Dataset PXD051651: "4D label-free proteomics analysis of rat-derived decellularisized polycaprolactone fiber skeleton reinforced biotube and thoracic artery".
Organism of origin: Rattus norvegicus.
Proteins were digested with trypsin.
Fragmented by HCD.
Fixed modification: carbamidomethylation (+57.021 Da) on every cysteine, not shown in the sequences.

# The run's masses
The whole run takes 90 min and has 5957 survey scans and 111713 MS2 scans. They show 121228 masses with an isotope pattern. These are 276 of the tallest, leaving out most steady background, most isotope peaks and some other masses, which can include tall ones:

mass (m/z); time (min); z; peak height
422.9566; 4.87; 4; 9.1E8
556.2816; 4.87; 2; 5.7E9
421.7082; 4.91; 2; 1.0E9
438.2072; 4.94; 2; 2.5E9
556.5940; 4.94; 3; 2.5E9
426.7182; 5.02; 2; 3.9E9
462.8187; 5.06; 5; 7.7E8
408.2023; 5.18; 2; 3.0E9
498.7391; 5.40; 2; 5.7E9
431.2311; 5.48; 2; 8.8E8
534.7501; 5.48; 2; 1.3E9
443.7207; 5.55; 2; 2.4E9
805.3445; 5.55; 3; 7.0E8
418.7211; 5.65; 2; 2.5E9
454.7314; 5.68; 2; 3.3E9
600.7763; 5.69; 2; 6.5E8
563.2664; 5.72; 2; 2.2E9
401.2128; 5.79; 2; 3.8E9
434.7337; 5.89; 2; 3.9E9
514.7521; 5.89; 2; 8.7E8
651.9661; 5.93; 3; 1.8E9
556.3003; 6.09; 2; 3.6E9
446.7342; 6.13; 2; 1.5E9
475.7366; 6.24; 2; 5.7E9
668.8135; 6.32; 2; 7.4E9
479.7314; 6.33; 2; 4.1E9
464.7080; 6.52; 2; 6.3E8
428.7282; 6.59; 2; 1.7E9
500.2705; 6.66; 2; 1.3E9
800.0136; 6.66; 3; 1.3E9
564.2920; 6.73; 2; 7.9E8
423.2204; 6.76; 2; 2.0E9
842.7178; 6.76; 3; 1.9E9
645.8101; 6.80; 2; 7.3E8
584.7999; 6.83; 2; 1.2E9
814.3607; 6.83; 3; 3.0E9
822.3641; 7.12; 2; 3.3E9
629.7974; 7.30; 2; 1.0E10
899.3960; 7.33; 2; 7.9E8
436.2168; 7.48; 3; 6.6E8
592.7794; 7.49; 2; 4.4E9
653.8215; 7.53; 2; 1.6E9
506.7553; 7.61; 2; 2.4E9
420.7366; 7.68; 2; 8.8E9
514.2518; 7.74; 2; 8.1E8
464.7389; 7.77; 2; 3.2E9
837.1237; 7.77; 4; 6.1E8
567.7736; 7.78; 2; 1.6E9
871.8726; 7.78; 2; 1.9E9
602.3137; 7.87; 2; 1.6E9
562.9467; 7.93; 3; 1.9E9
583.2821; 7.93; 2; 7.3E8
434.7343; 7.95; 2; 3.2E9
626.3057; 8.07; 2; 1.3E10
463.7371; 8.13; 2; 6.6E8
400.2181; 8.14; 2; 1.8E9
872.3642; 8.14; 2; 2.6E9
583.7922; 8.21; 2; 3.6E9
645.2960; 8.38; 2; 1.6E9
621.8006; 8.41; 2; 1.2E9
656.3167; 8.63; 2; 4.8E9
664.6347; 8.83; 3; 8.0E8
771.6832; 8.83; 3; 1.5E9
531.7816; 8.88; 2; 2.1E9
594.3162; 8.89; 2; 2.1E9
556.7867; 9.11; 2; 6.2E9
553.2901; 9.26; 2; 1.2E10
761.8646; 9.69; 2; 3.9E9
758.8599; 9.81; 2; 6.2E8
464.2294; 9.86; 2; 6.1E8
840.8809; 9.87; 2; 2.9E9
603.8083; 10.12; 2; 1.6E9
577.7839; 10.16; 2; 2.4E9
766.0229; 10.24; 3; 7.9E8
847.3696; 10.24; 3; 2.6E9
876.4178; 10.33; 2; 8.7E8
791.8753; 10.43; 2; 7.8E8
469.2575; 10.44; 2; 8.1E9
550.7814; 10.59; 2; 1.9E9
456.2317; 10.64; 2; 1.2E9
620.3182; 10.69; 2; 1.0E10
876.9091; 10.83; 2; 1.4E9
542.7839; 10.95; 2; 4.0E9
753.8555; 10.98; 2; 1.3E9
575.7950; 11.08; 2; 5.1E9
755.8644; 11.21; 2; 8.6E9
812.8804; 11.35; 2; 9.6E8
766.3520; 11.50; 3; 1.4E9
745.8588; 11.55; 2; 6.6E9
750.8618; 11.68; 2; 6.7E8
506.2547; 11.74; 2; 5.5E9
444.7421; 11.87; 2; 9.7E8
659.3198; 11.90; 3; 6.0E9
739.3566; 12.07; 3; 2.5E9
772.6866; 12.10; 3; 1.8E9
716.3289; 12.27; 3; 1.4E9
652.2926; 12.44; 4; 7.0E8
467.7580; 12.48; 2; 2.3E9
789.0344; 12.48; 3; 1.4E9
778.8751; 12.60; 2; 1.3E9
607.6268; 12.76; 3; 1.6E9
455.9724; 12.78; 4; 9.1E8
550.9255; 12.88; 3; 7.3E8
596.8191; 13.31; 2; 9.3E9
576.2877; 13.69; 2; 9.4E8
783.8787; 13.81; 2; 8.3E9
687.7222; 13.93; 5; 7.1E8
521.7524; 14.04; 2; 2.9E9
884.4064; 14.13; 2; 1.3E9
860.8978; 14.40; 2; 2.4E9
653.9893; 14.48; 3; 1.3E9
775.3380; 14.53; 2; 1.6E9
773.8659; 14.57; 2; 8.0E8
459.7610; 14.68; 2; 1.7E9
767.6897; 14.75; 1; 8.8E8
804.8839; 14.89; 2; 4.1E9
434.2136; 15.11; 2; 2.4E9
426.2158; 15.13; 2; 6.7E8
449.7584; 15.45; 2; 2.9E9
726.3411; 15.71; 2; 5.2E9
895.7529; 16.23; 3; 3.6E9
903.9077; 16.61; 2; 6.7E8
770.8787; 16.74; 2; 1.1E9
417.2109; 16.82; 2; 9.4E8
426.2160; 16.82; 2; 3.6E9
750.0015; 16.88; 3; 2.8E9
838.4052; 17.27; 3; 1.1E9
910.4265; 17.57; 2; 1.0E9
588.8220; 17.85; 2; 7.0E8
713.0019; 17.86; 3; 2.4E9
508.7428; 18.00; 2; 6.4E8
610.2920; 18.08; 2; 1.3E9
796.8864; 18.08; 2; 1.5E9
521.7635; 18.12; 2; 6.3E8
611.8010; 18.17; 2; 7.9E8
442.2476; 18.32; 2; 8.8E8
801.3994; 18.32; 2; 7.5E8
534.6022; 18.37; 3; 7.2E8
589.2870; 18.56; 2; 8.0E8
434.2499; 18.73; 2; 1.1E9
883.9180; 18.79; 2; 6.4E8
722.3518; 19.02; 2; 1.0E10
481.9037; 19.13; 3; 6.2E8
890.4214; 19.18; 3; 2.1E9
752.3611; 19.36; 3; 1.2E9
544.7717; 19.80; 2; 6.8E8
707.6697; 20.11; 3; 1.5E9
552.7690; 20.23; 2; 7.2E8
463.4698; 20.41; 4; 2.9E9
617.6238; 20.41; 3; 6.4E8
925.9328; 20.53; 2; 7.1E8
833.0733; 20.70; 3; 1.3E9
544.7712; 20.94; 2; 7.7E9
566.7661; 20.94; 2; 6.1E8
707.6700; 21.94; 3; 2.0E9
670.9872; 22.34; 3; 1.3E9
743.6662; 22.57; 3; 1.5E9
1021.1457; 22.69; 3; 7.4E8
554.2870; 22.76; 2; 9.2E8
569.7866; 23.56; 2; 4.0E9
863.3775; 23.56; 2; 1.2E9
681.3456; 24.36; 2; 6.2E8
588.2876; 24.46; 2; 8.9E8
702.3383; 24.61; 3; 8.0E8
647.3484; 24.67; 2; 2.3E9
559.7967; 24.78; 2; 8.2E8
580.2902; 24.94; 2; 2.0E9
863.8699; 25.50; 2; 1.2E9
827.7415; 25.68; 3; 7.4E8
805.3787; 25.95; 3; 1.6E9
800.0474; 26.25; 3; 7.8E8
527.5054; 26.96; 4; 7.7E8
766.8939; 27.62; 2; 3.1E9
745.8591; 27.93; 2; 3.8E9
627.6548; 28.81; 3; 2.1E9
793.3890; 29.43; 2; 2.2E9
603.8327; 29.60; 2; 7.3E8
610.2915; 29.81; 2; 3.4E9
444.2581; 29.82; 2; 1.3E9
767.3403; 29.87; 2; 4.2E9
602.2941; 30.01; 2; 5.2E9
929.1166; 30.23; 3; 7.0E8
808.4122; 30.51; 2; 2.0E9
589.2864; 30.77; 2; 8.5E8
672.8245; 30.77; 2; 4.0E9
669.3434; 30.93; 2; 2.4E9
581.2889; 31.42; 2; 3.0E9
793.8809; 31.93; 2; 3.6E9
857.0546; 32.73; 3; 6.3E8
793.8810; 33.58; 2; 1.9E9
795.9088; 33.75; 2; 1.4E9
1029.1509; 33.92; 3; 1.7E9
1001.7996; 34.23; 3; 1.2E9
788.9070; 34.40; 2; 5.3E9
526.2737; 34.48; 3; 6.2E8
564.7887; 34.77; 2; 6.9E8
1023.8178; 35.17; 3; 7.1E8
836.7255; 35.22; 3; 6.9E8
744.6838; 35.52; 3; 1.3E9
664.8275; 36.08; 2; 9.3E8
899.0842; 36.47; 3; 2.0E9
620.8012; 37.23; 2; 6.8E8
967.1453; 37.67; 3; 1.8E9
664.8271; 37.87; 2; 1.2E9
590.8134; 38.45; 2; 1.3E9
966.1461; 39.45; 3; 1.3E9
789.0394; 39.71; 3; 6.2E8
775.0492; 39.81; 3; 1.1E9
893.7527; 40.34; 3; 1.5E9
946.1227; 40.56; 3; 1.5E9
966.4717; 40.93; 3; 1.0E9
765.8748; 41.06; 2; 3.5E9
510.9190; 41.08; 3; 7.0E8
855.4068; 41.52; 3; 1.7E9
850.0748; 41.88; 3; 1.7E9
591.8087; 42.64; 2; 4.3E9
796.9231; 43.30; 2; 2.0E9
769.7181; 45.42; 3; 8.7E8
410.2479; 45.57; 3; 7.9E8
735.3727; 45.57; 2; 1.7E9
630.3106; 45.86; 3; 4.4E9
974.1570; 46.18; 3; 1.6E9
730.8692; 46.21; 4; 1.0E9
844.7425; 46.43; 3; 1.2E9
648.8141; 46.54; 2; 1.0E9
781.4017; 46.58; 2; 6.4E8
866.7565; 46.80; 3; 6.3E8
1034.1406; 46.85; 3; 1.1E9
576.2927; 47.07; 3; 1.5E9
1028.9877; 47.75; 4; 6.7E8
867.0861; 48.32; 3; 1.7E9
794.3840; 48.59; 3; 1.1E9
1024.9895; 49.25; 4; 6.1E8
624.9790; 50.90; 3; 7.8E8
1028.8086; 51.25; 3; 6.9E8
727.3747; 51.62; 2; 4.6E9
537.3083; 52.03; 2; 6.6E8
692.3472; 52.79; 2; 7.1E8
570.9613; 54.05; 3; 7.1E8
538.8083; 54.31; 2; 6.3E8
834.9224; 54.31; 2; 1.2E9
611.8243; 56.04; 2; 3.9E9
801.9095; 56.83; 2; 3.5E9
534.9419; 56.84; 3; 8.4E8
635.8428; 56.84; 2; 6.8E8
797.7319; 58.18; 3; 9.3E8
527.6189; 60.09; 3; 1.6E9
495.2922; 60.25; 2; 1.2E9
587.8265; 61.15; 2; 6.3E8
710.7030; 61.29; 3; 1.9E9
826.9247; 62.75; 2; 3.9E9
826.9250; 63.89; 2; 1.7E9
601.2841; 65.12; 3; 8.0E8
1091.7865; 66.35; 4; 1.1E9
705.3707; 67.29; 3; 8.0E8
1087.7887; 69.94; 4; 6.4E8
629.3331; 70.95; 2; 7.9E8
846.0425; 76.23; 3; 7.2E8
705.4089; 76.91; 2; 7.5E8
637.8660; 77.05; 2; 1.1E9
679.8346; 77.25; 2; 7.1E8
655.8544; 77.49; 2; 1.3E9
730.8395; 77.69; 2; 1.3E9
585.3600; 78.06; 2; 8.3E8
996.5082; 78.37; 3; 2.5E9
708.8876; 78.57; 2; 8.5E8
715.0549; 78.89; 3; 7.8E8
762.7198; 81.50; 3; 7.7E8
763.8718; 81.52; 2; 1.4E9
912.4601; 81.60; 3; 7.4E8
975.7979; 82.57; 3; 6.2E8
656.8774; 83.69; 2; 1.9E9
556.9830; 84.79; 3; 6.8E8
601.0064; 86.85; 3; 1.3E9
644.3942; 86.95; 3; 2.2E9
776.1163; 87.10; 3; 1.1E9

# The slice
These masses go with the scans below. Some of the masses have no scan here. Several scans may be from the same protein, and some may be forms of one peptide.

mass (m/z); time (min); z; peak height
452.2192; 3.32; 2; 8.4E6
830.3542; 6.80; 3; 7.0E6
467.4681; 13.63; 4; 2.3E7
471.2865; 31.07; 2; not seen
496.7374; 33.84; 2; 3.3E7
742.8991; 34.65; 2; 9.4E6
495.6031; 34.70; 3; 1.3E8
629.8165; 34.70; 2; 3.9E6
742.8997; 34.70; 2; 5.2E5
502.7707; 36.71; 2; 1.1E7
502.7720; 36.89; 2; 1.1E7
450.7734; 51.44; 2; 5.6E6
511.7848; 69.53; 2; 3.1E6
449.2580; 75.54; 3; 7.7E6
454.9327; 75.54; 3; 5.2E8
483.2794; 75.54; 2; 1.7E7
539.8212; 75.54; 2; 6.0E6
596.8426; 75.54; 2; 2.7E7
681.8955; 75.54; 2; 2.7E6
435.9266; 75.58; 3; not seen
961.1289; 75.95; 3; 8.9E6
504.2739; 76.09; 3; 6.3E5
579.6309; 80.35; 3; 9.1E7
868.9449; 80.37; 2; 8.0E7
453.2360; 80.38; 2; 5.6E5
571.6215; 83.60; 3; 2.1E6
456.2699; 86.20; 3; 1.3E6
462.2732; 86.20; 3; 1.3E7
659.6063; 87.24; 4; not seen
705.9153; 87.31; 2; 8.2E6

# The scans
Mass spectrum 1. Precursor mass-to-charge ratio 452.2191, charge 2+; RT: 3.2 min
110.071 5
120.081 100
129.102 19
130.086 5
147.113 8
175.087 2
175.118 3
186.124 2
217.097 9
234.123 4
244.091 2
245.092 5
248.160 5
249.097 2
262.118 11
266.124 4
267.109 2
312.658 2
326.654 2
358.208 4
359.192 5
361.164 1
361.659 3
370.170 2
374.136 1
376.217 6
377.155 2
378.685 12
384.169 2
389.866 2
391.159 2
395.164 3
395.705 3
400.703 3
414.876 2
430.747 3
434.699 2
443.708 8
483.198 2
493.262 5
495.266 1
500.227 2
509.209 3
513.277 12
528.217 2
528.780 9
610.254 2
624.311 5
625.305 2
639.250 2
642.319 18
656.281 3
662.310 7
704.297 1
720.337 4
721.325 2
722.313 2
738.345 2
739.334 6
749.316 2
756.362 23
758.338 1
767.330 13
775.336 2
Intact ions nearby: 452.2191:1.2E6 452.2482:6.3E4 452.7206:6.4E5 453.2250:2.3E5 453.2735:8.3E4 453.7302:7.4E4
Assignment: FNEHQTK - 99%
Protein: Collagen alpha-3(VI) chain (Col6a3, A0A8I6AHL9)
Matched peaks: imm H 110.071, imm F 120.081, y1-H2O 129.102, y1-NH3 130.086, y1 147.113, a2 234.123, int NE 244.091, b2-NH3 245.092, y2 248.160, int EH-H2O 249.097, b2 262.118, int HQ 266.124, int EH 267.109, y5-H2O++ 312.658, y3-H2O 358.208, y3-NH3 359.192, y6-NH3++ 370.170, b3-NH3 374.136, y3 376.217, int EHQ-H2O 377.155, y6++ 378.685, b3 391.159, int EHQ 395.164, prec-NH3++ 443.708, y4-H2O 495.266, a4 500.227, int NEHQ 509.209, y4 513.277, b4 528.217, y5-H2O 624.311, b5-NH3 639.250, y5 642.319, b5 656.281, y6-H2O 738.345, y6-NH3 739.334, y6 756.362

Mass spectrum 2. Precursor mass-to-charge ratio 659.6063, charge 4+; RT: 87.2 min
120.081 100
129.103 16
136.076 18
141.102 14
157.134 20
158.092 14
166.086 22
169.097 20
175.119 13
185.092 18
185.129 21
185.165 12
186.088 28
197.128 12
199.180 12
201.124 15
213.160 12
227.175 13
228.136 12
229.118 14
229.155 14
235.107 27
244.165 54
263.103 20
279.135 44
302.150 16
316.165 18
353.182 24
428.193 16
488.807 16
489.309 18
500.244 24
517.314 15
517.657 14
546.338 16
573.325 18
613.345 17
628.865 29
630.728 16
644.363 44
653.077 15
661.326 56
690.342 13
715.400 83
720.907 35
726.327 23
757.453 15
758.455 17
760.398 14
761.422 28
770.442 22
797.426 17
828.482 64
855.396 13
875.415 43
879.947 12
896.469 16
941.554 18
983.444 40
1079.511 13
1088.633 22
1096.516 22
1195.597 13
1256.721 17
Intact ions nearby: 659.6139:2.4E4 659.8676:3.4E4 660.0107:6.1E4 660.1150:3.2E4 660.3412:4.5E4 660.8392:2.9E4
Assignment: NANPSELEQIVPSPAFILAAESLPK - 99%
Protein: Collagen alpha-3(VI) chain (Col6a3, A0A8I6AHL9)
Matched peaks: imm F 120.081, y1-H2O 129.103, int PA-CO 141.102, int LA-CO 157.134, a2 158.092, int PA 169.097, int PS 185.092, int LA 185.129, int IV-CO 185.165, b2 186.088, int VP 197.128, int IL-CO 199.180, int SL 201.124, int IV 213.160, int IL 227.175, y2 244.165, int PAF 316.165, int PSPA 353.182, y5 573.325, y12++ 628.865, y6 644.363, y7 715.400, y14++ 720.907, y15++ 770.442, y8 828.482, y9 941.554, b9 983.444, b10-NH3 1079.511, y10 1088.633, b10 1096.516, b11 1195.597, y12 1256.721
Likely interfering peptide: DFVTNLVNSLDVGSDNIR (3+, m/z 660.00): y1 175.119, b2 263.103, y6 661.326, b6 690.342, y7 760.398, y8 875.415

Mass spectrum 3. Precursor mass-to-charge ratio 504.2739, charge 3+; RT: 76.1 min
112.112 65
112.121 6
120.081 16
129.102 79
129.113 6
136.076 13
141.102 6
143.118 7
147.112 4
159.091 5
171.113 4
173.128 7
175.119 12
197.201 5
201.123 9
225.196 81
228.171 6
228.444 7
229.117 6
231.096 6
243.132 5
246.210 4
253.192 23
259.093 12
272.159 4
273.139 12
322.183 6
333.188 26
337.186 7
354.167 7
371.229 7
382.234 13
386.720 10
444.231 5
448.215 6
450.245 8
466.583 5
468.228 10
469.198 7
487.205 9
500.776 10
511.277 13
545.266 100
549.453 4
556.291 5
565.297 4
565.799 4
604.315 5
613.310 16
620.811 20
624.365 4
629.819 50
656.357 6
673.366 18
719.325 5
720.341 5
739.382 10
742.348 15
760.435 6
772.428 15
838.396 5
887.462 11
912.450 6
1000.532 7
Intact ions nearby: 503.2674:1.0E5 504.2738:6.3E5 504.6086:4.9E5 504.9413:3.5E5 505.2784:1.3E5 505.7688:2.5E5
Assignment: [+26.0157]-IIEELDVKPDGTR - 85% / something unlisted - 15%
Protein: Collagen alpha-3(VI) chain (Col6a3, A0A8I6AHL9)
Matched peaks: a1 112.112, imm R 129.113, y1 175.119, int LD-CO 201.123, a2 225.196, int VK 228.171, int LD 229.117, int EE-CO 231.096, b2 253.192, int EE 259.093, y5++ 273.139, y3 333.188, y6++ 337.186, b3 382.234, y7++ 386.720, y8++ 444.231, y4 448.215, int EELD 487.205, y9++ 500.776, b4 511.277, y5 545.266, y10-H2O++ 556.291, y10++ 565.297, y10++ iso1 565.799, y11-H2O++ 620.811, b5 624.365, y11++ 629.819, y6 673.366, b6 739.382, y7 772.428, y8 887.462, y9 1000.532

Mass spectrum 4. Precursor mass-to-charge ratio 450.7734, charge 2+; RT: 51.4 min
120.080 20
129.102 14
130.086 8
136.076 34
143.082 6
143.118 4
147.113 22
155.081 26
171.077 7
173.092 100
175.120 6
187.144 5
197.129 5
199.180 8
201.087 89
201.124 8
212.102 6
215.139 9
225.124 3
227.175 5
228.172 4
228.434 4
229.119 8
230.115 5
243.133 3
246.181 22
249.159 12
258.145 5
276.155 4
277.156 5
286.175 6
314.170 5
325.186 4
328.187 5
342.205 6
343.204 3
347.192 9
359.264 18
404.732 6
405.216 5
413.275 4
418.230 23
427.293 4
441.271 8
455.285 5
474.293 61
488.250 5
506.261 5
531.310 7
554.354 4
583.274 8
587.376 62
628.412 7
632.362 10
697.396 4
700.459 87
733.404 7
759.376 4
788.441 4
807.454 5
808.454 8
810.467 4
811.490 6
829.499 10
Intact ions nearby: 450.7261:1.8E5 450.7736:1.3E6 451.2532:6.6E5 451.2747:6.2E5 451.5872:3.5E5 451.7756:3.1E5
Assignment: AEILN[+0.9840]LVK - 99%
Protein: Collagen alpha-3(VI) chain (Col6a3, A0A8I6AHL9)
Matched peaks: y1-H2O 129.102, y1-NH3 130.086, y1 147.113, a2 173.092, int IL-CO 199.180, b2 201.087, int LN[+0.9840]-CO 201.124, int EI-CO 215.139, int EI-H2O 225.124, int IL 227.175, y2-H2O 228.172, int LN[+0.9840] 229.119, int EI 243.133, y2 246.181, a3 286.175, b3 314.170, int N[+0.9840]LV 328.187, y3 359.264, int LN[+0.9840]LV 441.271, int ILN[+0.9840]L 455.285, y4 474.293, y5 587.376, y6 700.459, y7-H2O 811.490, y7 829.499

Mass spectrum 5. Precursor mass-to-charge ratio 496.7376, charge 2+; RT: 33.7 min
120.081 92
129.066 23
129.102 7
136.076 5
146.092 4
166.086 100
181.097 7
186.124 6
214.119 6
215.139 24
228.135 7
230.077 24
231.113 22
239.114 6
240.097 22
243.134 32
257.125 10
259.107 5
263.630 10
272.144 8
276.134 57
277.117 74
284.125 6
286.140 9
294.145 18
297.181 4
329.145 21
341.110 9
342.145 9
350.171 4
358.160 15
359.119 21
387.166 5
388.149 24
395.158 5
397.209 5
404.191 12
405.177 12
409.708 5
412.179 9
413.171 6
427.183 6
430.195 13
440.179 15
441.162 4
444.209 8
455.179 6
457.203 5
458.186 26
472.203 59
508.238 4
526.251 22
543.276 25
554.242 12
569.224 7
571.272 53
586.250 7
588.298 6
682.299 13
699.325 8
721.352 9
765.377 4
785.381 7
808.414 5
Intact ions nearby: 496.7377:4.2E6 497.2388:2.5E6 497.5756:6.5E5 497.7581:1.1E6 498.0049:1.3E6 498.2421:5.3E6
Assignment: IEDNVQQF - 99%
Protein: Collagen alpha-3(VI) chain (Col6a3, A0A8I6AHL9)
Matched peaks: imm F 120.081, y1 166.086, int NV-CO 186.124, int NV 214.119, a2 215.139, int VQ 228.135, int DN 230.077, b2 243.134, int QQ 257.125, y2-H2O 276.134, y2-NH3 277.117, y2 294.145, int DNV 329.145, int EDN-H2O 341.110, b3 358.160, int EDN 359.119, y3-H2O 404.191, y3-NH3 405.177, a4 444.209, b4-NH3 455.179, int DNVQ 457.203, int EDNV 458.186, b4 472.203, a5 543.276, b5-NH3 554.242, b5 571.272, b6-NH3 682.299, b6 699.325

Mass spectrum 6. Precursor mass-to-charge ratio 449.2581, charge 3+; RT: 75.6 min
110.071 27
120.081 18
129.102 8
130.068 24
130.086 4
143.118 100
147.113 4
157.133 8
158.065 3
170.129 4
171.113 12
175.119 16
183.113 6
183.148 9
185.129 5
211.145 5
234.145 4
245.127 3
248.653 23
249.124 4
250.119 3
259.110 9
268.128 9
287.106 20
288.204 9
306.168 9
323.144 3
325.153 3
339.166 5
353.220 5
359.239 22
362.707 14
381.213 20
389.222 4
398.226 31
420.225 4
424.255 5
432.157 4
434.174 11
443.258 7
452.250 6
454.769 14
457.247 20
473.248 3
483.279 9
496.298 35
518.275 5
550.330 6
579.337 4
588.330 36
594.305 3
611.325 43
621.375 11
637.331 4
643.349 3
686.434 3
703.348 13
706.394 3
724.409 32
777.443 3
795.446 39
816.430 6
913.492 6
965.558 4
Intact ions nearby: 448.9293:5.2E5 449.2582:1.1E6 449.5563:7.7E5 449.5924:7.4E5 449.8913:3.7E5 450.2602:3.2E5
Assignment: GLN[-17.0265]LGLALDHALR - 75% / something unlisted - 25%
Protein: Collagen alpha-3(VI) chain (Col6a3, A0A8I6AHL9), if the peptide is right
Matched peaks: imm H 110.071, a2 143.118, int LA-CO 157.133, b2 171.113, y1 175.119, int LA 185.129, y4++ 248.653, b3-H2O 250.119, b3 268.128, y2 288.204, y5++ 306.168, a4 353.220, y3 359.239, y6++ 362.707, b4 381.213, y7-H2O++ 389.222, y7++ 398.226, b5-H2O 420.225, prec-H2O+++ 443.258, y8++ 454.769, y9++ 483.279, y4 496.298, y11++ 588.330, y5-NH3 594.305, y5 611.325, y6-H2O 706.394, y6 724.409, y7-H2O 777.443, y7 795.446, y9 965.558

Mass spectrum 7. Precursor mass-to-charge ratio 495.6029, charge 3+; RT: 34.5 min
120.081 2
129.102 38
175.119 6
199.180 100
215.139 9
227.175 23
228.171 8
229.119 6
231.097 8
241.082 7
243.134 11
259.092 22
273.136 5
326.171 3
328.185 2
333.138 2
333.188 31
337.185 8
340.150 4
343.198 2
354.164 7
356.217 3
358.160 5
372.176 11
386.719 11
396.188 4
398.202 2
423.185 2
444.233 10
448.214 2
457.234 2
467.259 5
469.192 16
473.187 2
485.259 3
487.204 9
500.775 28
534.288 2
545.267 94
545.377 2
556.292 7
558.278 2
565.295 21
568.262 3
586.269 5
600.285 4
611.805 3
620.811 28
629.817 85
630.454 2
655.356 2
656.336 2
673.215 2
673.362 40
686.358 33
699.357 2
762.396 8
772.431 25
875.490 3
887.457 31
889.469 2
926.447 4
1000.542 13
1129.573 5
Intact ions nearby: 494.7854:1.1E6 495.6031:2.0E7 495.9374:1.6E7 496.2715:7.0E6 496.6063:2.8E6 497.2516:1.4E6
Compared with scan 3, the neutral mass is about 26.01 Da lighter. Recurring here: that scan's y7, y7++, y8, y8++, y9, y9++, y10++ and y11++. Shifted by that mass: scan 3's b2 to 227.175, b3 to 356.217, b4 to 485.259.
Assignment: IIEELDVKPDGTR - 99%
Protein: Collagen alpha-3(VI) chain (Col6a3, A0A8I6AHL9)
Matched peaks: y1 175.119, a2 199.180, int IE-CO 215.139, b2 227.175, int VK 228.171, int LD 229.119, int EE-CO 231.097, int EE-H2O 241.082, int IE 243.134, int EE 259.092, y5++ 273.136, int LDV 328.185, y3 333.188, y6++ 337.185, int ELD-H2O 340.150, int DVK 343.198, int IEE-H2O 354.164, b3 356.217, int ELD 358.160, int IEE 372.176, y7++ 386.719, int KPDG 398.202, y8++ 444.233, y4 448.214, b4 485.259, int EELD 487.204, y9++ 500.775, y5 545.267, y10-H2O++ 556.292, y10++ 565.295, y11-H2O++ 620.811, y11++ 629.817, y6-H2O 655.356, y6-NH3 656.336, y6 673.362, y12++ 686.358, y7 772.431, y8 887.457, y9 1000.542, y10 1129.573

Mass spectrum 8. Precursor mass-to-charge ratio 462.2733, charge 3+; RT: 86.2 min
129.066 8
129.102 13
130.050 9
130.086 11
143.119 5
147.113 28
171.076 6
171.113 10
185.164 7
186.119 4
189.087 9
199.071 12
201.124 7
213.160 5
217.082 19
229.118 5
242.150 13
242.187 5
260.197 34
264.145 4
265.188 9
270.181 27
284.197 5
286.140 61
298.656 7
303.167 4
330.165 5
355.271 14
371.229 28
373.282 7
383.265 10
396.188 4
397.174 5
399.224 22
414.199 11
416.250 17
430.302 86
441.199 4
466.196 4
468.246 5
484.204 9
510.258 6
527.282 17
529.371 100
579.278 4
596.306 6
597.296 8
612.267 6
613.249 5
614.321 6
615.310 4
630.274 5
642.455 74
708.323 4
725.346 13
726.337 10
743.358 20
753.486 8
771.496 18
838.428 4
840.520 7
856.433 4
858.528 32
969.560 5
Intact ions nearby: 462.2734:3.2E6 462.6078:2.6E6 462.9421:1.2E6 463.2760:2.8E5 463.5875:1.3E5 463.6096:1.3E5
Assignment: IGDLQSEIVGLLK - 99%
Protein: Collagen alpha-3(VI) chain (Col6a3, A0A8I6AHL9)
Matched peaks: y1-H2O 129.102, y1-NH3 130.086, a2 143.119, y1 147.113, b2 171.113, int IV-CO 185.164, int SE-CO 189.087, int SE-H2O 199.071, int DL-CO 201.124, int IV 213.160, int SE 217.082, int DL 229.118, int LQ 242.150, y2-H2O 242.187, y2 260.197, y5++ 265.188, int IVG 270.181, int GLL 284.197, b3 286.140, int SEI 330.165, y3-H2O 355.271, a4 371.229, y3 373.282, int IVGL 383.265, b4 399.224, int GDLQ 414.199, y4 430.302, b5-NH3 510.258, b5 527.282, y5 529.371, b6-H2O 596.306, b6 614.321, y6 642.455, b7-H2O 725.346, b7-NH3 726.337, b7 743.358, y7-H2O 753.486, y7 771.496, b8-H2O 838.428, y8-H2O 840.520, b8 856.433, y8 858.528, y9-NH3 969.560

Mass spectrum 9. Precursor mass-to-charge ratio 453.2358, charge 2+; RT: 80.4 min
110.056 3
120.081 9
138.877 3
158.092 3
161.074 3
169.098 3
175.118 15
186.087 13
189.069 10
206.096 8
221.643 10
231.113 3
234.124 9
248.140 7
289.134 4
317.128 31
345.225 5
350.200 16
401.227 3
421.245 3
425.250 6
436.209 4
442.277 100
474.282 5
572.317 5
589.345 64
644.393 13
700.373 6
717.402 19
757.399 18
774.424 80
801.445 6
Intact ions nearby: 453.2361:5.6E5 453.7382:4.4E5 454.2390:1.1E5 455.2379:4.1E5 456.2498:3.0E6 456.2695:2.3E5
Assignment: MGQFPAVR - 99%
Protein: Collagen alpha-3(VI) chain (Col6a3, A0A8I6AHL9)
Matched peaks: imm F 120.081, y1-NH3 158.092, a2 161.074, int PA 169.098, y1 175.118, int GQ 186.087, b2 189.069, y4++ 221.643, a3 289.134, b3 317.128, y3 345.225, y4-NH3 425.250, y4 442.277, y5-NH3 572.317, y5 589.345, y6-NH3 700.373, y6 717.402, y7-NH3 757.399, y7 774.424

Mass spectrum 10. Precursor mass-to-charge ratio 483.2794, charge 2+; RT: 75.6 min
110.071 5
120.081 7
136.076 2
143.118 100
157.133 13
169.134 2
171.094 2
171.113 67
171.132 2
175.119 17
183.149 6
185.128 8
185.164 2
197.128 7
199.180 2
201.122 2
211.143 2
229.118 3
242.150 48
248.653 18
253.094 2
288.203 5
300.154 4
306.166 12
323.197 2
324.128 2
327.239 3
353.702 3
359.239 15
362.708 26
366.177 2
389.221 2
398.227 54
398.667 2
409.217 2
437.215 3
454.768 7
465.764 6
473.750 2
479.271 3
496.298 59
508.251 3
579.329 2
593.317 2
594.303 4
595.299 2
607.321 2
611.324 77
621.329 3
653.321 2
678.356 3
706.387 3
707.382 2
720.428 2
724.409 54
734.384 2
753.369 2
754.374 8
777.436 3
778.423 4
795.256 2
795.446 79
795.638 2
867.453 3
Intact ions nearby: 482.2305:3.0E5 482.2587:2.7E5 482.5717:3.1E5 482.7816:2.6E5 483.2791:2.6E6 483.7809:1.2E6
Assignment: GLALDHALR - 99%
Protein: Collagen alpha-3(VI) chain (Col6a3, A0A8I6AHL9)
Matched peaks: imm H 110.071, a2 143.118, int LA-CO 157.133, b2 171.113, y1 175.119, int LA 185.128, int LD-CO 201.122, int LD 229.118, b3 242.150, y4++ 248.653, int DH 253.094, y2 288.203, int ALD 300.154, y5++ 306.166, int DHA 324.128, y6-H2O++ 353.702, y3 359.239, y6++ 362.708, int LDH 366.177, y7-H2O++ 389.221, y7++ 398.227, int ALDH 437.215, y8++ 454.768, y4-NH3 479.271, y4 496.298, y5-H2O 593.317, y5-NH3 594.303, b6 607.321, y5 611.324, b7 678.356, y6-NH3 707.382, y6 724.409, y7-H2O 777.436, y7-NH3 778.423, y7 795.446

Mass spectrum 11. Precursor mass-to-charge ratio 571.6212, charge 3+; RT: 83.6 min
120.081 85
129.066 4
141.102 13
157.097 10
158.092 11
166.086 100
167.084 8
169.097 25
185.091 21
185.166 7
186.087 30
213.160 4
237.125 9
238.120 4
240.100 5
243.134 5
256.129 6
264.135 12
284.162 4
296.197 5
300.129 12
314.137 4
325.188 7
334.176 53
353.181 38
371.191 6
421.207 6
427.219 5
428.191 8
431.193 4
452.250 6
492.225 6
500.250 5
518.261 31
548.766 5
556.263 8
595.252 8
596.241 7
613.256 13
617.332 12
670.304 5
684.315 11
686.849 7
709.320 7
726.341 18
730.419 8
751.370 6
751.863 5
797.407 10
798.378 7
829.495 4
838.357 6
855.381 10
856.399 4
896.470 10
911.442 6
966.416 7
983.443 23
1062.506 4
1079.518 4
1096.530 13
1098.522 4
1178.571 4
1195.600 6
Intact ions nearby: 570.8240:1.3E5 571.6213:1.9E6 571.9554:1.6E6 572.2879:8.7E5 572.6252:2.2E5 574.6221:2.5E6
Against scan 2, this peptide measures about 922.55 Da lighter. Shared peaks include scan 2's b2, b9, b10 and b11.
Assignment: NANPSELEQIVPSPAF - 99%
Protein: Collagen alpha-3(VI) chain (Col6a3, A0A8I6AHL9)
Matched peaks: imm F 120.081, int PA-CO 141.102, int PS-CO 157.097, a2 158.092, y1 166.086, int PA 169.097, int PS 185.091, int IV-CO 185.166, b2 186.087, int IV 213.160, y2 237.125, int SPA-H2O 238.120, int EL 243.134, int SPA 256.129, int VPS 284.162, b3 300.129, int PSE 314.137, y3 334.176, int PSPA 353.181, int LEQ 371.191, y4 421.207, int PSEL 427.219, y5-H2O 500.250, y5 518.261, int PSELE 556.263, b6-H2O 595.252, b6-NH3 596.241, b6 613.256, y6 617.332, b7-NH3 709.320, b7 726.341, y7 730.419, b8-NH3 838.357, b8 855.381, b9-NH3 966.416, b9 983.443, b10-NH3 1079.518, b10 1096.530, b11-NH3 1178.571, b11 1195.600

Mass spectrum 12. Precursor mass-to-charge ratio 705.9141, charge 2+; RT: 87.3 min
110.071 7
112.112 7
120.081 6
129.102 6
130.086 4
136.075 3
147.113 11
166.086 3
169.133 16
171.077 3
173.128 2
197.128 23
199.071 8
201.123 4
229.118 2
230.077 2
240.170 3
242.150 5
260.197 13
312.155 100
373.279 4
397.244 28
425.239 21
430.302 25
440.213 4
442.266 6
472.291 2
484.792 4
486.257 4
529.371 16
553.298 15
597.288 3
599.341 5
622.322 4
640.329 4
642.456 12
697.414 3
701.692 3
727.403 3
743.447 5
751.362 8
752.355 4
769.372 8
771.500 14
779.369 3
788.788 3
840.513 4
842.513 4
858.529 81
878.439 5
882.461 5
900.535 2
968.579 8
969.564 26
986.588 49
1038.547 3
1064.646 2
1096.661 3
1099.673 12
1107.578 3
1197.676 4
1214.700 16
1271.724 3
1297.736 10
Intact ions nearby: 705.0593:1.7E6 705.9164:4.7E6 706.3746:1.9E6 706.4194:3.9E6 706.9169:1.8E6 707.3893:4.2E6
Against scan 8, this peptide measures about 26.02 Da heavier. The peaks in common include scan 8's y1, y2, y3, y4, y5, y6, y7 and y8. Moved by the same mass: scan 8's b2 to 197.128, b3 to 312.155, b4 to 425.239, b5 to 553.298, b6 to 640.329.
Assignment: [+26.0157]-IGDLQSEIVGLLK - 80% / something unlisted - 20%
Protein: Collagen alpha-3(VI) chain (Col6a3, A0A8I6AHL9), if the peptide is right
Matched peaks: a1 112.112, y1-H2O 129.102, y1-NH3 130.086, y1 147.113, a2 169.133, b2 197.128, int DL-CO 201.123, int DL 229.118, int LQ 242.150, y2 260.197, b3 312.155, y3 373.279, a4 397.244, b4 425.239, y4 430.302, y9-H2O++ 484.792, y5 529.371, b5 553.298, y11-NH3++ 599.341, b6-H2O 622.322, b6 640.329, y6 642.456, b7-H2O 751.362, b7 769.372, y7 771.500, y8-H2O 840.513, y8 858.529, b8 882.461, y9-H2O 968.579, y9-NH3 969.564, y9 986.588, b10 1038.547, y10 1099.673, y11-NH3 1197.676, y11 1214.700, y12 1271.724

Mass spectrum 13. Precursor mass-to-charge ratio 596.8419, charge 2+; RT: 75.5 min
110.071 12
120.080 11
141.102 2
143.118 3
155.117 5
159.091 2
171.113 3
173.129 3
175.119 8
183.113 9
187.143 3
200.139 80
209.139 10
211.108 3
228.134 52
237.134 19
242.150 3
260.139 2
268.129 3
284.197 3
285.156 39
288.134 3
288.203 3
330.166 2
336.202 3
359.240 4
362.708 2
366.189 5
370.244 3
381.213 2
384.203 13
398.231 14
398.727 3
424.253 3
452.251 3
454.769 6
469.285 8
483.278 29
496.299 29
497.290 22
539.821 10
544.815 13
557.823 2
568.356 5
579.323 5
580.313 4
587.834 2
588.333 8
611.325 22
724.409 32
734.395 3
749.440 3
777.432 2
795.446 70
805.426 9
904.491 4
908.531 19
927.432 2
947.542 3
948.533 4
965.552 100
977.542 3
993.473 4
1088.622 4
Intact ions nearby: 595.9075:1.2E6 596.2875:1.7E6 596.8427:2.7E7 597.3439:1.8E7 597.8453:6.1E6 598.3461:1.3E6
Compared with scan 10, the neutral mass is about 227.12 Da heavier. The two peak together, so the shorter may have broken off the longer in the ion source. Shared peaks include scan 10's y3, y4, y5, y6, y6++, y7, y7++ and y8++.
Assignment: NLGLALDHALR - 99%
Protein: Collagen alpha-3(VI) chain (Col6a3, A0A8I6AHL9)
Matched peaks: imm H 110.071, int LG-CO 143.118, int LG 171.113, y1 175.119, a2 200.139, b2-NH3 211.108, b2 228.134, int GLA 242.150, b3-NH3 268.129, int LGL 284.197, b3 285.156, y2 288.203, y3 359.240, y6++ 362.708, b4-NH3 381.213, y7++ 398.231, b5-NH3 452.251, y8++ 454.769, y9++ 483.278, y4 496.299, y10++ 539.821, prec-H2O++ 587.834, prec-NH3++ 588.333, y5 611.325, y6 724.409, y7-H2O 777.432, y7 795.446, y8 908.531, y9-H2O 947.542, y9-NH3 948.533, y9 965.552

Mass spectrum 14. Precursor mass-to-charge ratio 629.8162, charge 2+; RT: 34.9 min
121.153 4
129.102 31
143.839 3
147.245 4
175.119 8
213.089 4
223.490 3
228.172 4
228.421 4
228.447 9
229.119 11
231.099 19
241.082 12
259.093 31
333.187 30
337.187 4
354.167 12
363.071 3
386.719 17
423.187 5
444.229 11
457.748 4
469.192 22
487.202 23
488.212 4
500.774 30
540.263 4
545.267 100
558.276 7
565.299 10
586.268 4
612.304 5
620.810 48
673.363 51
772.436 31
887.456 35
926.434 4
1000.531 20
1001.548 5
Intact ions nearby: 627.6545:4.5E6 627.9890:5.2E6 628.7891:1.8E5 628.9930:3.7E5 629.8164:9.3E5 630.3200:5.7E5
Relative to scan 7, the neutral mass is about 226.17 Da lighter. The two peak together, so the shorter may have broken off the longer in the ion source. Shared peaks include that scan's y6++, y7, y7++, y8, y8++, y9, y9++ and y10++. Shifted by that mass: that scan's b4 to 259.093 (b2 here).
Assignment: EELDVKPDGTR - 99%
Protein: Collagen alpha-3(VI) chain (Col6a3, A0A8I6AHL9)
Matched peaks: y1 175.119, int PD 213.089, int VK 228.172, int LD 229.119, a2 231.099, b2-H2O 241.082, b2 259.093, y3 333.187, y6++ 337.187, b3-H2O 354.167, y7++ 386.719, y8++ 444.229, b4-H2O 469.192, b4 487.202, y9++ 500.774, y5 545.267, a5 558.276, y10++ 565.299, b5 586.268, prec-H2O++ 620.810, y6 673.363, y7 772.436, y8 887.456, b8 926.434, y9 1000.531

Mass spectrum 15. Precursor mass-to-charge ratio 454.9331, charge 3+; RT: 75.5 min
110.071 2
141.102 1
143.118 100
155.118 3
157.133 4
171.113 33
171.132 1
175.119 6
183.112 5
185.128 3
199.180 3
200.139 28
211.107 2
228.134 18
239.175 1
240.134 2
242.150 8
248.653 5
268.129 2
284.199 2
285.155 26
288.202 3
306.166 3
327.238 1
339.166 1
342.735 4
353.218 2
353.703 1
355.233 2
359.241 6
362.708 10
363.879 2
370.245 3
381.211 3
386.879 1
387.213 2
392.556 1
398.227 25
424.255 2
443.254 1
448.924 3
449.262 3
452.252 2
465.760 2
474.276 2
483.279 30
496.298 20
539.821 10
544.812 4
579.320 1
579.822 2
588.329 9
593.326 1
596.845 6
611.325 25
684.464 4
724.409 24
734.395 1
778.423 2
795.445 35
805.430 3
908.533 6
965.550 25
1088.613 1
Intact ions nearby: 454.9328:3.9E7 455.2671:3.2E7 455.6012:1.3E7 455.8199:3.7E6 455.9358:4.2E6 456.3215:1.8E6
Compared with scan 13, the neutral mass is about 170.11 Da heavier. The two peak together, so the shorter may have broken off the longer in the ion source. Recurring here: scan 13's y6, y6++, y7, y7++, y8, y9, y9++ and y10++.
Assignment: GLNLGLALDHALR - 99%
Protein: Collagen alpha-3(VI) chain (Col6a3, A0A8I6AHL9)
Matched peaks: imm H 110.071, a2 143.118, int LA-CO 157.133, b2 171.113, y1 175.119, int LA 185.128, int LN-CO 200.139, int LN 228.134, int GLA 242.150, y4++ 248.653, b3-NH3 268.129, int LGL 284.199, b3 285.155, y2 288.202, y5++ 306.166, y6-H2O++ 353.703, int LGLA 355.233, y3 359.241, y6++ 362.708, b4-NH3 381.211, y7++ 398.227, prec-H2O+++ 448.924, prec-NH3+++ 449.262, y9-H2O++ 474.276, y9++ 483.279, y4 496.298, y10++ 539.821, y11-NH3++ 588.329, y11++ 596.845, y5 611.325, y6 724.409, y7-NH3 778.423, y7 795.445, y8 908.533, y9 965.550

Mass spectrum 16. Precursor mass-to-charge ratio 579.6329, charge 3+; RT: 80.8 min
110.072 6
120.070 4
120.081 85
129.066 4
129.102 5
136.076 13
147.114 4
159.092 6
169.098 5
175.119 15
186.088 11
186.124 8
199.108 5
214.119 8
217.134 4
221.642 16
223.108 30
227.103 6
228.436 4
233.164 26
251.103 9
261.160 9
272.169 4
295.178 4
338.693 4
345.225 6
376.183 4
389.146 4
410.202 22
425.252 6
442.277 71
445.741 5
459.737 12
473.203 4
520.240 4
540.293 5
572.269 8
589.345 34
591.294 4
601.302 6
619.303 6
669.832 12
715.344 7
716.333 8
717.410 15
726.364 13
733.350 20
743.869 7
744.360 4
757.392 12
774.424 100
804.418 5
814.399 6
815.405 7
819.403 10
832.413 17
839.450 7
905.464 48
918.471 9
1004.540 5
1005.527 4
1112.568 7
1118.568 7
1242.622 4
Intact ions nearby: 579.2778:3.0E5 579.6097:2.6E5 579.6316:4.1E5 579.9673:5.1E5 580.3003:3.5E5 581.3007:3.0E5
Compared with scan 9, the neutral mass is about 831.42 Da heavier. Recurring here: that scan's y1, y3, y4, y4++, y5, y6 and y7.
Assignment: LFDGSVNVMGQFPAVR - 99%
Protein: Collagen alpha-3(VI) chain (Col6a3, A0A8I6AHL9)
Matched peaks: imm F 120.081, int PA 169.098, y1 175.119, int GQ 186.088, int VN-CO 186.124, int VN 214.119, y4++ 221.642, a2 233.164, b2 261.160, y5++ 295.178, y3 345.225, b3 376.183, y4-NH3 425.252, y4 442.277, b5 520.240, y5 589.345, b6-H2O 601.302, b6 619.303, b7-H2O 715.344, b7-NH3 716.333, y6 717.410, b7 733.350, y7-NH3 757.392, y7 774.424, b8-H2O 814.399, b8-NH3 815.405, b8 832.413, y8 905.464, y9 1004.540, y10 1118.568

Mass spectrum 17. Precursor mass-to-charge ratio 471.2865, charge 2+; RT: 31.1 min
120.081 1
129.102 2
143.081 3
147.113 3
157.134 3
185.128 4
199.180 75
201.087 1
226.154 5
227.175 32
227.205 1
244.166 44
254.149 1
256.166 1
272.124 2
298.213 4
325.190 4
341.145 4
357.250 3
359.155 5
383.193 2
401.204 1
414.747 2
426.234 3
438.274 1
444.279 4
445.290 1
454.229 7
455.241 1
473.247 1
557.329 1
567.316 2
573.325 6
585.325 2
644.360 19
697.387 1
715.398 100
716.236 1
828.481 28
Against scan 2, this peptide measures about 1693.84 Da lighter. Recurring here: that scan's y2, y5, y6, y7 and y8.
Assignment: ILAAESLPK - 99%
Protein: Collagen alpha-3(VI) chain (Col6a3, A0A8I6AHL9)
Matched peaks: y1-H2O 129.102, int AA 143.081, y1 147.113, int LA-CO 157.134, int LA 185.128, a2 199.180, int AE 201.087, y2-H2O 226.154, b2 227.175, y2 244.166, int LAA 256.166, int AAE 272.124, b3 298.213, y3 357.250, int AAES 359.155, int AESL 401.204, y8++ 414.747, y4 444.279, a6 557.329, b6-H2O 567.316, y5 573.325, b6 585.325, y6 644.360, y7-H2O 697.387, y7 715.398, y8 828.481

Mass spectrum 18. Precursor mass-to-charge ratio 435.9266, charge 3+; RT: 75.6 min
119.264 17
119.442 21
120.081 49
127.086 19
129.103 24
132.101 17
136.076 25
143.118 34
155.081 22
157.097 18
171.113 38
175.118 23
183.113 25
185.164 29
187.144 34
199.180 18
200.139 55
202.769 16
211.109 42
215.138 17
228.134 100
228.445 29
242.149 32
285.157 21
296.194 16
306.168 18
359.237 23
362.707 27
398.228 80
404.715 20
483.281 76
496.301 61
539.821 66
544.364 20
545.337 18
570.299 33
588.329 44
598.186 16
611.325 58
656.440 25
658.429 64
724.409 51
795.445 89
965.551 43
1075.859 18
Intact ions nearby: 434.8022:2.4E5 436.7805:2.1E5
Compared with scan 15, this peptide measures about 57.02 Da lighter. Shared peaks include that scan's y5++, y6, y6++, y7, y7++, y9, y9++ and y10++. Moved by the same mass: that scan's b3 to 228.134 (b2 here).
Assignment: LNLGLALDHALR - 99%
Protein: Collagen alpha-3(VI) chain (Col6a3, A0A8I6AHL9)
Matched peaks: int LG-CO 143.118, int LG 171.113, y1 175.118, a2 200.139, b2-NH3 211.109, b2 228.134, int GLA 242.149, int NLG 285.157, y5++ 306.168, y3 359.237, y6++ 362.707, y7++ 398.228, y9++ 483.281, y4 496.301, y10++ 539.821, y11-NH3++ 588.329, y5 611.325, y6 724.409, y7 795.445, y9 965.551

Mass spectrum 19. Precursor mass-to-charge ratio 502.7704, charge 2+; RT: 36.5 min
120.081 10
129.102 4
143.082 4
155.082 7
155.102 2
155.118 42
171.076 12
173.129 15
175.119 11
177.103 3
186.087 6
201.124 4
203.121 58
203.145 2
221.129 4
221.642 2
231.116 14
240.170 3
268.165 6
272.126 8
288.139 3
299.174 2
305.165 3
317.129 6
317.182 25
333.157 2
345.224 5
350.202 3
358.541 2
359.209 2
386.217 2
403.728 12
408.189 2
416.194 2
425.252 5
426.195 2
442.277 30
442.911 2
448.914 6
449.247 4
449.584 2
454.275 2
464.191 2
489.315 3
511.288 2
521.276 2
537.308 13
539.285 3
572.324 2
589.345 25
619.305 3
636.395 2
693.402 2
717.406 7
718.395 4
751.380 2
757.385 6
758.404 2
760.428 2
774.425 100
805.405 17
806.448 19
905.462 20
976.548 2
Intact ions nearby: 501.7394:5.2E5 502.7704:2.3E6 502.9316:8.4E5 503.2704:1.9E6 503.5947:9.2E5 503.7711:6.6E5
Relative to scan 9, this peptide measures about 99.07 Da heavier. The peaks in common include that scan's y1, y3, y4, y4++, y5, y6 and y7. Moved by the same mass: that scan's b2 to 288.139 (b3 here), b3 to 416.194 (b4 here).
Assignment: VMGQFPAVR - 99%
Protein: Collagen alpha-3(VI) chain (Col6a3, A0A8I6AHL9)
Matched peaks: imm F 120.081, y1 175.119, int GQ 186.087, a2 203.121, y4++ 221.642, b2 231.116, int PAV 268.165, b3 288.139, int MGQ 317.129, int GQF 333.157, y3 345.224, y6++ 359.209, b4 416.194, y4-NH3 425.252, y4 442.277, y5-NH3 572.324, y5 589.345, y6 717.406, y7 774.425, y8 905.462

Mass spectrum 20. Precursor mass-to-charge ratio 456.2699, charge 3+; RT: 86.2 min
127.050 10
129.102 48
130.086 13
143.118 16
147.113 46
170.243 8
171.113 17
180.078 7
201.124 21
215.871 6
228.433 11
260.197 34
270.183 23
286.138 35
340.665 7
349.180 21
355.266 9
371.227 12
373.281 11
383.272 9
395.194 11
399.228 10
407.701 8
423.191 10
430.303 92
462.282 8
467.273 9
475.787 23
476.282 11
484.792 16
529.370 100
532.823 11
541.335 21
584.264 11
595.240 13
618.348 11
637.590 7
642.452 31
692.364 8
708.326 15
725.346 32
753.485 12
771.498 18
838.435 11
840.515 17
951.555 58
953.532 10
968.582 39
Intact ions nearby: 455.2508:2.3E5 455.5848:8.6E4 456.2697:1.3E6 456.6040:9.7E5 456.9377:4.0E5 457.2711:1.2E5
Relative to scan 8, the neutral mass is about 18.01 Da lighter. The peaks in common include scan 8's b4, y1, y2, y3, y4, y5, y6 and y7. Shifted by that mass: that scan's b7 to 725.346, b8 to 838.435, y8 to 840.515.
Assignment: IGDLQS[-18.0106]EIVGLLK - 85% / IGDLQSE[-18.0106]IVGLLK - 5%
The doubt is over which residue is modified.
Protein: Collagen alpha-3(VI) chain (Col6a3, A0A8I6AHL9)
Matched peaks for the first candidate: y1-H2O 129.102, y1-NH3 130.086, a2 143.118, y1 147.113, b2 171.113, y2 260.197, int IVG 270.183, b3 286.138, a4 371.227, y3 373.281, b4 399.228, y4 430.303, y9-H2O++ 475.787, y9-NH3++ 476.282, y9++ 484.792, y5 529.370, y10-NH3++ 532.823, y10++ 541.335, y12-H2O++ 618.348, y6 642.452, b7-NH3 708.326, b7 725.346, y7-H2O 753.485, y7 771.498, b8 838.435, y8 840.515, y9-NH3 951.555, y9 968.582

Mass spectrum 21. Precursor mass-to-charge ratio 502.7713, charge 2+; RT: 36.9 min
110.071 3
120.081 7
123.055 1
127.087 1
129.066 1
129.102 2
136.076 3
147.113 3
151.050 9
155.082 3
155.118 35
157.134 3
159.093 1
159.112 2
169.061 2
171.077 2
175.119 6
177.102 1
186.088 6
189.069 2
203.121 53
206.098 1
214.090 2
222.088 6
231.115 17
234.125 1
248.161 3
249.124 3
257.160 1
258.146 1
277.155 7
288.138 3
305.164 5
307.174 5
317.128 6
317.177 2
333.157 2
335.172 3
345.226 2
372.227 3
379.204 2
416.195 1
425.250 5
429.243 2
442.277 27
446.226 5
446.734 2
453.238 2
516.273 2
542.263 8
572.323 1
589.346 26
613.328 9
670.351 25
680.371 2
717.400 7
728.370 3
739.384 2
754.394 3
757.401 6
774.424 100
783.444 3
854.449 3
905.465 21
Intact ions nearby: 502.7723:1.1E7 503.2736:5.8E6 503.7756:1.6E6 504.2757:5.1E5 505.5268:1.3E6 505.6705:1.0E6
The same precursor as scan 19 and at about the same time. The peaks in common include that scan's b4, y1, y3, y4, y5, y6, y7 and y8.
Assignment: VMGQFPAVR - 99%
Protein: Collagen alpha-3(VI) chain (Col6a3, A0A8I6AHL9)
Matched peaks: imm F 120.081, y1 175.119, int GQ 186.088, int MG 189.069, a2 203.121, b2 231.115, y2-NH3 257.160, b3 288.138, int MGQ 317.128, int GQF 333.157, y3 345.226, y7-NH3++ 379.204, b4 416.195, y4-NH3 425.250, y4 442.277, y8++ 453.238, y5-NH3 572.323, y5 589.346, y6 717.400, y7-NH3 757.401, y7 774.424, y8 905.465

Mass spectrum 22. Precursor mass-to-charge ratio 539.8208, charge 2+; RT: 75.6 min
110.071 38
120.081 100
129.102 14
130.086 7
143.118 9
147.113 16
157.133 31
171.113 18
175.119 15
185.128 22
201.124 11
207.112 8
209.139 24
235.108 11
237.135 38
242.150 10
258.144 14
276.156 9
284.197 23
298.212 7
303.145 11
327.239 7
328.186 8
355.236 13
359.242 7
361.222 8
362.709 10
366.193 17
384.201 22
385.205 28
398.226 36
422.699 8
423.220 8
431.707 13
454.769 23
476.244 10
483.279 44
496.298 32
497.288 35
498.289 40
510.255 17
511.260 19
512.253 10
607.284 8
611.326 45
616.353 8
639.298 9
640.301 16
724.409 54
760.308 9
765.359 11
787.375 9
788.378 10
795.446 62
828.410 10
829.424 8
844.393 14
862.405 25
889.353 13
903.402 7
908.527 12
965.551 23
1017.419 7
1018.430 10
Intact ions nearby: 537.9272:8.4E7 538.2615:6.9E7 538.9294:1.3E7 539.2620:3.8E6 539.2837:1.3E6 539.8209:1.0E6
Compared with scan 10, this peptide measures about 113.08 Da heavier. The two peak together, so the shorter may have broken off the longer in the ion source. Shared peaks include that scan's y3, y4, y5, y6, y6++, y7, y7++ and y8++. Shifted by that mass: scan 10's b2 to 284.197 (b3 here), b3 to 355.236 (b4 here).
Assignment: LGLALDHALR - 99%
Protein: Collagen alpha-3(VI) chain (Col6a3, A0A8I6AHL9)
Matched peaks: imm H 110.071, a2 143.118, b2 171.113, y1 175.119, int GLA 242.150, b3 284.197, int LAL 298.212, a4 327.239, b4 355.236, y3 359.242, y6++ 362.709, y7++ 398.226, y8++ 454.769, y9++ 483.279, y4 496.298, y5 611.326, y6 724.409, y7 795.446, y8 908.527, y9 965.551

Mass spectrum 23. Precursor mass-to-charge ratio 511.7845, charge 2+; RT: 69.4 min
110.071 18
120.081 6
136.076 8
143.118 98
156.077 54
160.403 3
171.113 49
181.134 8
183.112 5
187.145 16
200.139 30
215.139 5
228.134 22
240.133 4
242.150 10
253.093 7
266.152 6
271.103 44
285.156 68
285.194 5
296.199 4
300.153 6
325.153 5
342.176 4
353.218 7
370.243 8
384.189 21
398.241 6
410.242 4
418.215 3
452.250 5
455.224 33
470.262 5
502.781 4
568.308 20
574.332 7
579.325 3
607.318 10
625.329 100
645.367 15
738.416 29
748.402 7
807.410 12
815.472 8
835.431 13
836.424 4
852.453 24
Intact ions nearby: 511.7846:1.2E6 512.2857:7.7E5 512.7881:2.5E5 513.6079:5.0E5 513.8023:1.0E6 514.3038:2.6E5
Against scan 15, this peptide measures about 340.22 Da lighter. Shared peaks include that scan's b2 and b3. Shifted by that mass: that scan's y4 to 156.077 (y1 here), y5 to 271.103 (y2 here), y6 to 384.189 (y3 here), y7 to 455.224 (y4 here), y8 to 568.308 (y5 here).
Assignment: GLNLGLALDH - 99%
Protein: Collagen alpha-3(VI) chain (Col6a3, A0A8I6AHL9)
Matched peaks: imm H 110.071, a2 143.118, y1 156.077, b2 171.113, int LN-CO 200.139, int LN 228.134, int GLA 242.150, y2-H2O 253.093, y2 271.103, b3 285.156, int ALD 300.153, a4 370.243, y3 384.189, b4 398.241, y8-NH3++ 418.215, y4 455.224, prec-H2O++ 502.781, y5 568.308, y6-H2O 607.318, y6 625.329, y7 738.416, y8-NH3 835.431, y8 852.453

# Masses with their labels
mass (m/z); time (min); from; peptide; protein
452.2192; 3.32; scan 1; FNEHQTK; Col6a3
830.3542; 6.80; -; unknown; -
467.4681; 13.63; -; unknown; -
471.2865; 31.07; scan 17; ILAAESLPK; Col6a3
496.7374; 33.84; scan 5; IEDNVQQF; Col6a3
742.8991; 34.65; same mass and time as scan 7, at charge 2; IIEELDVKPDGTR; Col6a3
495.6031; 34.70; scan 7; IIEELDVKPDGTR; Col6a3
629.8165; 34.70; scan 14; EELDVKPDGTR; Col6a3
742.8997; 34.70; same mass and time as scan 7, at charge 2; IIEELDVKPDGTR; Col6a3
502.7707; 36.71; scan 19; VMGQFPAVR; Col6a3
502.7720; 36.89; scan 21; VMGQFPAVR; Col6a3
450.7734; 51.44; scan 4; AEILN[+0.9840]LVK; Col6a3
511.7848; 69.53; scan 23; GLNLGLALDH; Col6a3
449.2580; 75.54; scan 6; GLN[-17.0265]LGLALDHALR (uncertain); Col6a3, if the peptide is right
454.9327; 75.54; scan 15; GLNLGLALDHALR; Col6a3
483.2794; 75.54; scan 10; GLALDHALR; Col6a3
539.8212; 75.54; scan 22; LGLALDHALR; Col6a3
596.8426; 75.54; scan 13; NLGLALDHALR; Col6a3
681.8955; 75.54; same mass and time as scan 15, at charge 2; GLNLGLALDHALR; Col6a3
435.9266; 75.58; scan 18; LNLGLALDHALR; Col6a3
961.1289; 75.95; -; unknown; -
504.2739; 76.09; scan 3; [+26.0157]-IIEELDVKPDGTR; Col6a3
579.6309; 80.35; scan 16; LFDGSVNVMGQFPAVR; Col6a3
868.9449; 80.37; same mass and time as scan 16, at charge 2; LFDGSVNVMGQFPAVR; Col6a3
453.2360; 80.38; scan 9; MGQFPAVR; Col6a3
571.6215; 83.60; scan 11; NANPSELEQIVPSPAF; Col6a3
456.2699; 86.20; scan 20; IGDLQS[-18.0106]EIVGLLK (site uncertain); Col6a3
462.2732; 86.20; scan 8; IGDLQSEIVGLLK; Col6a3
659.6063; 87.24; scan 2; NANPSELEQIVPSPAFILAAESLPK; Col6a3
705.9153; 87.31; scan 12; [+26.0157]-IGDLQSEIVGLLK (uncertain); Col6a3, if the peptide is right

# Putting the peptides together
- Scans 1, 2, 3, 4, 5, 7, 8, 9, 10, 11, 13, 14, 15, 16, 17, 18, 19, 20, 21, 22 and 23: 18 peptides of Collagen alpha-3(VI) chain (Col6a3, A0A8I6AHL9). These scans cover residues 841-856, 862-874, 890-904, 913-925, 936-943 and 977-1014 of its 3316 residues. Scans 6 and 12 may belong here too.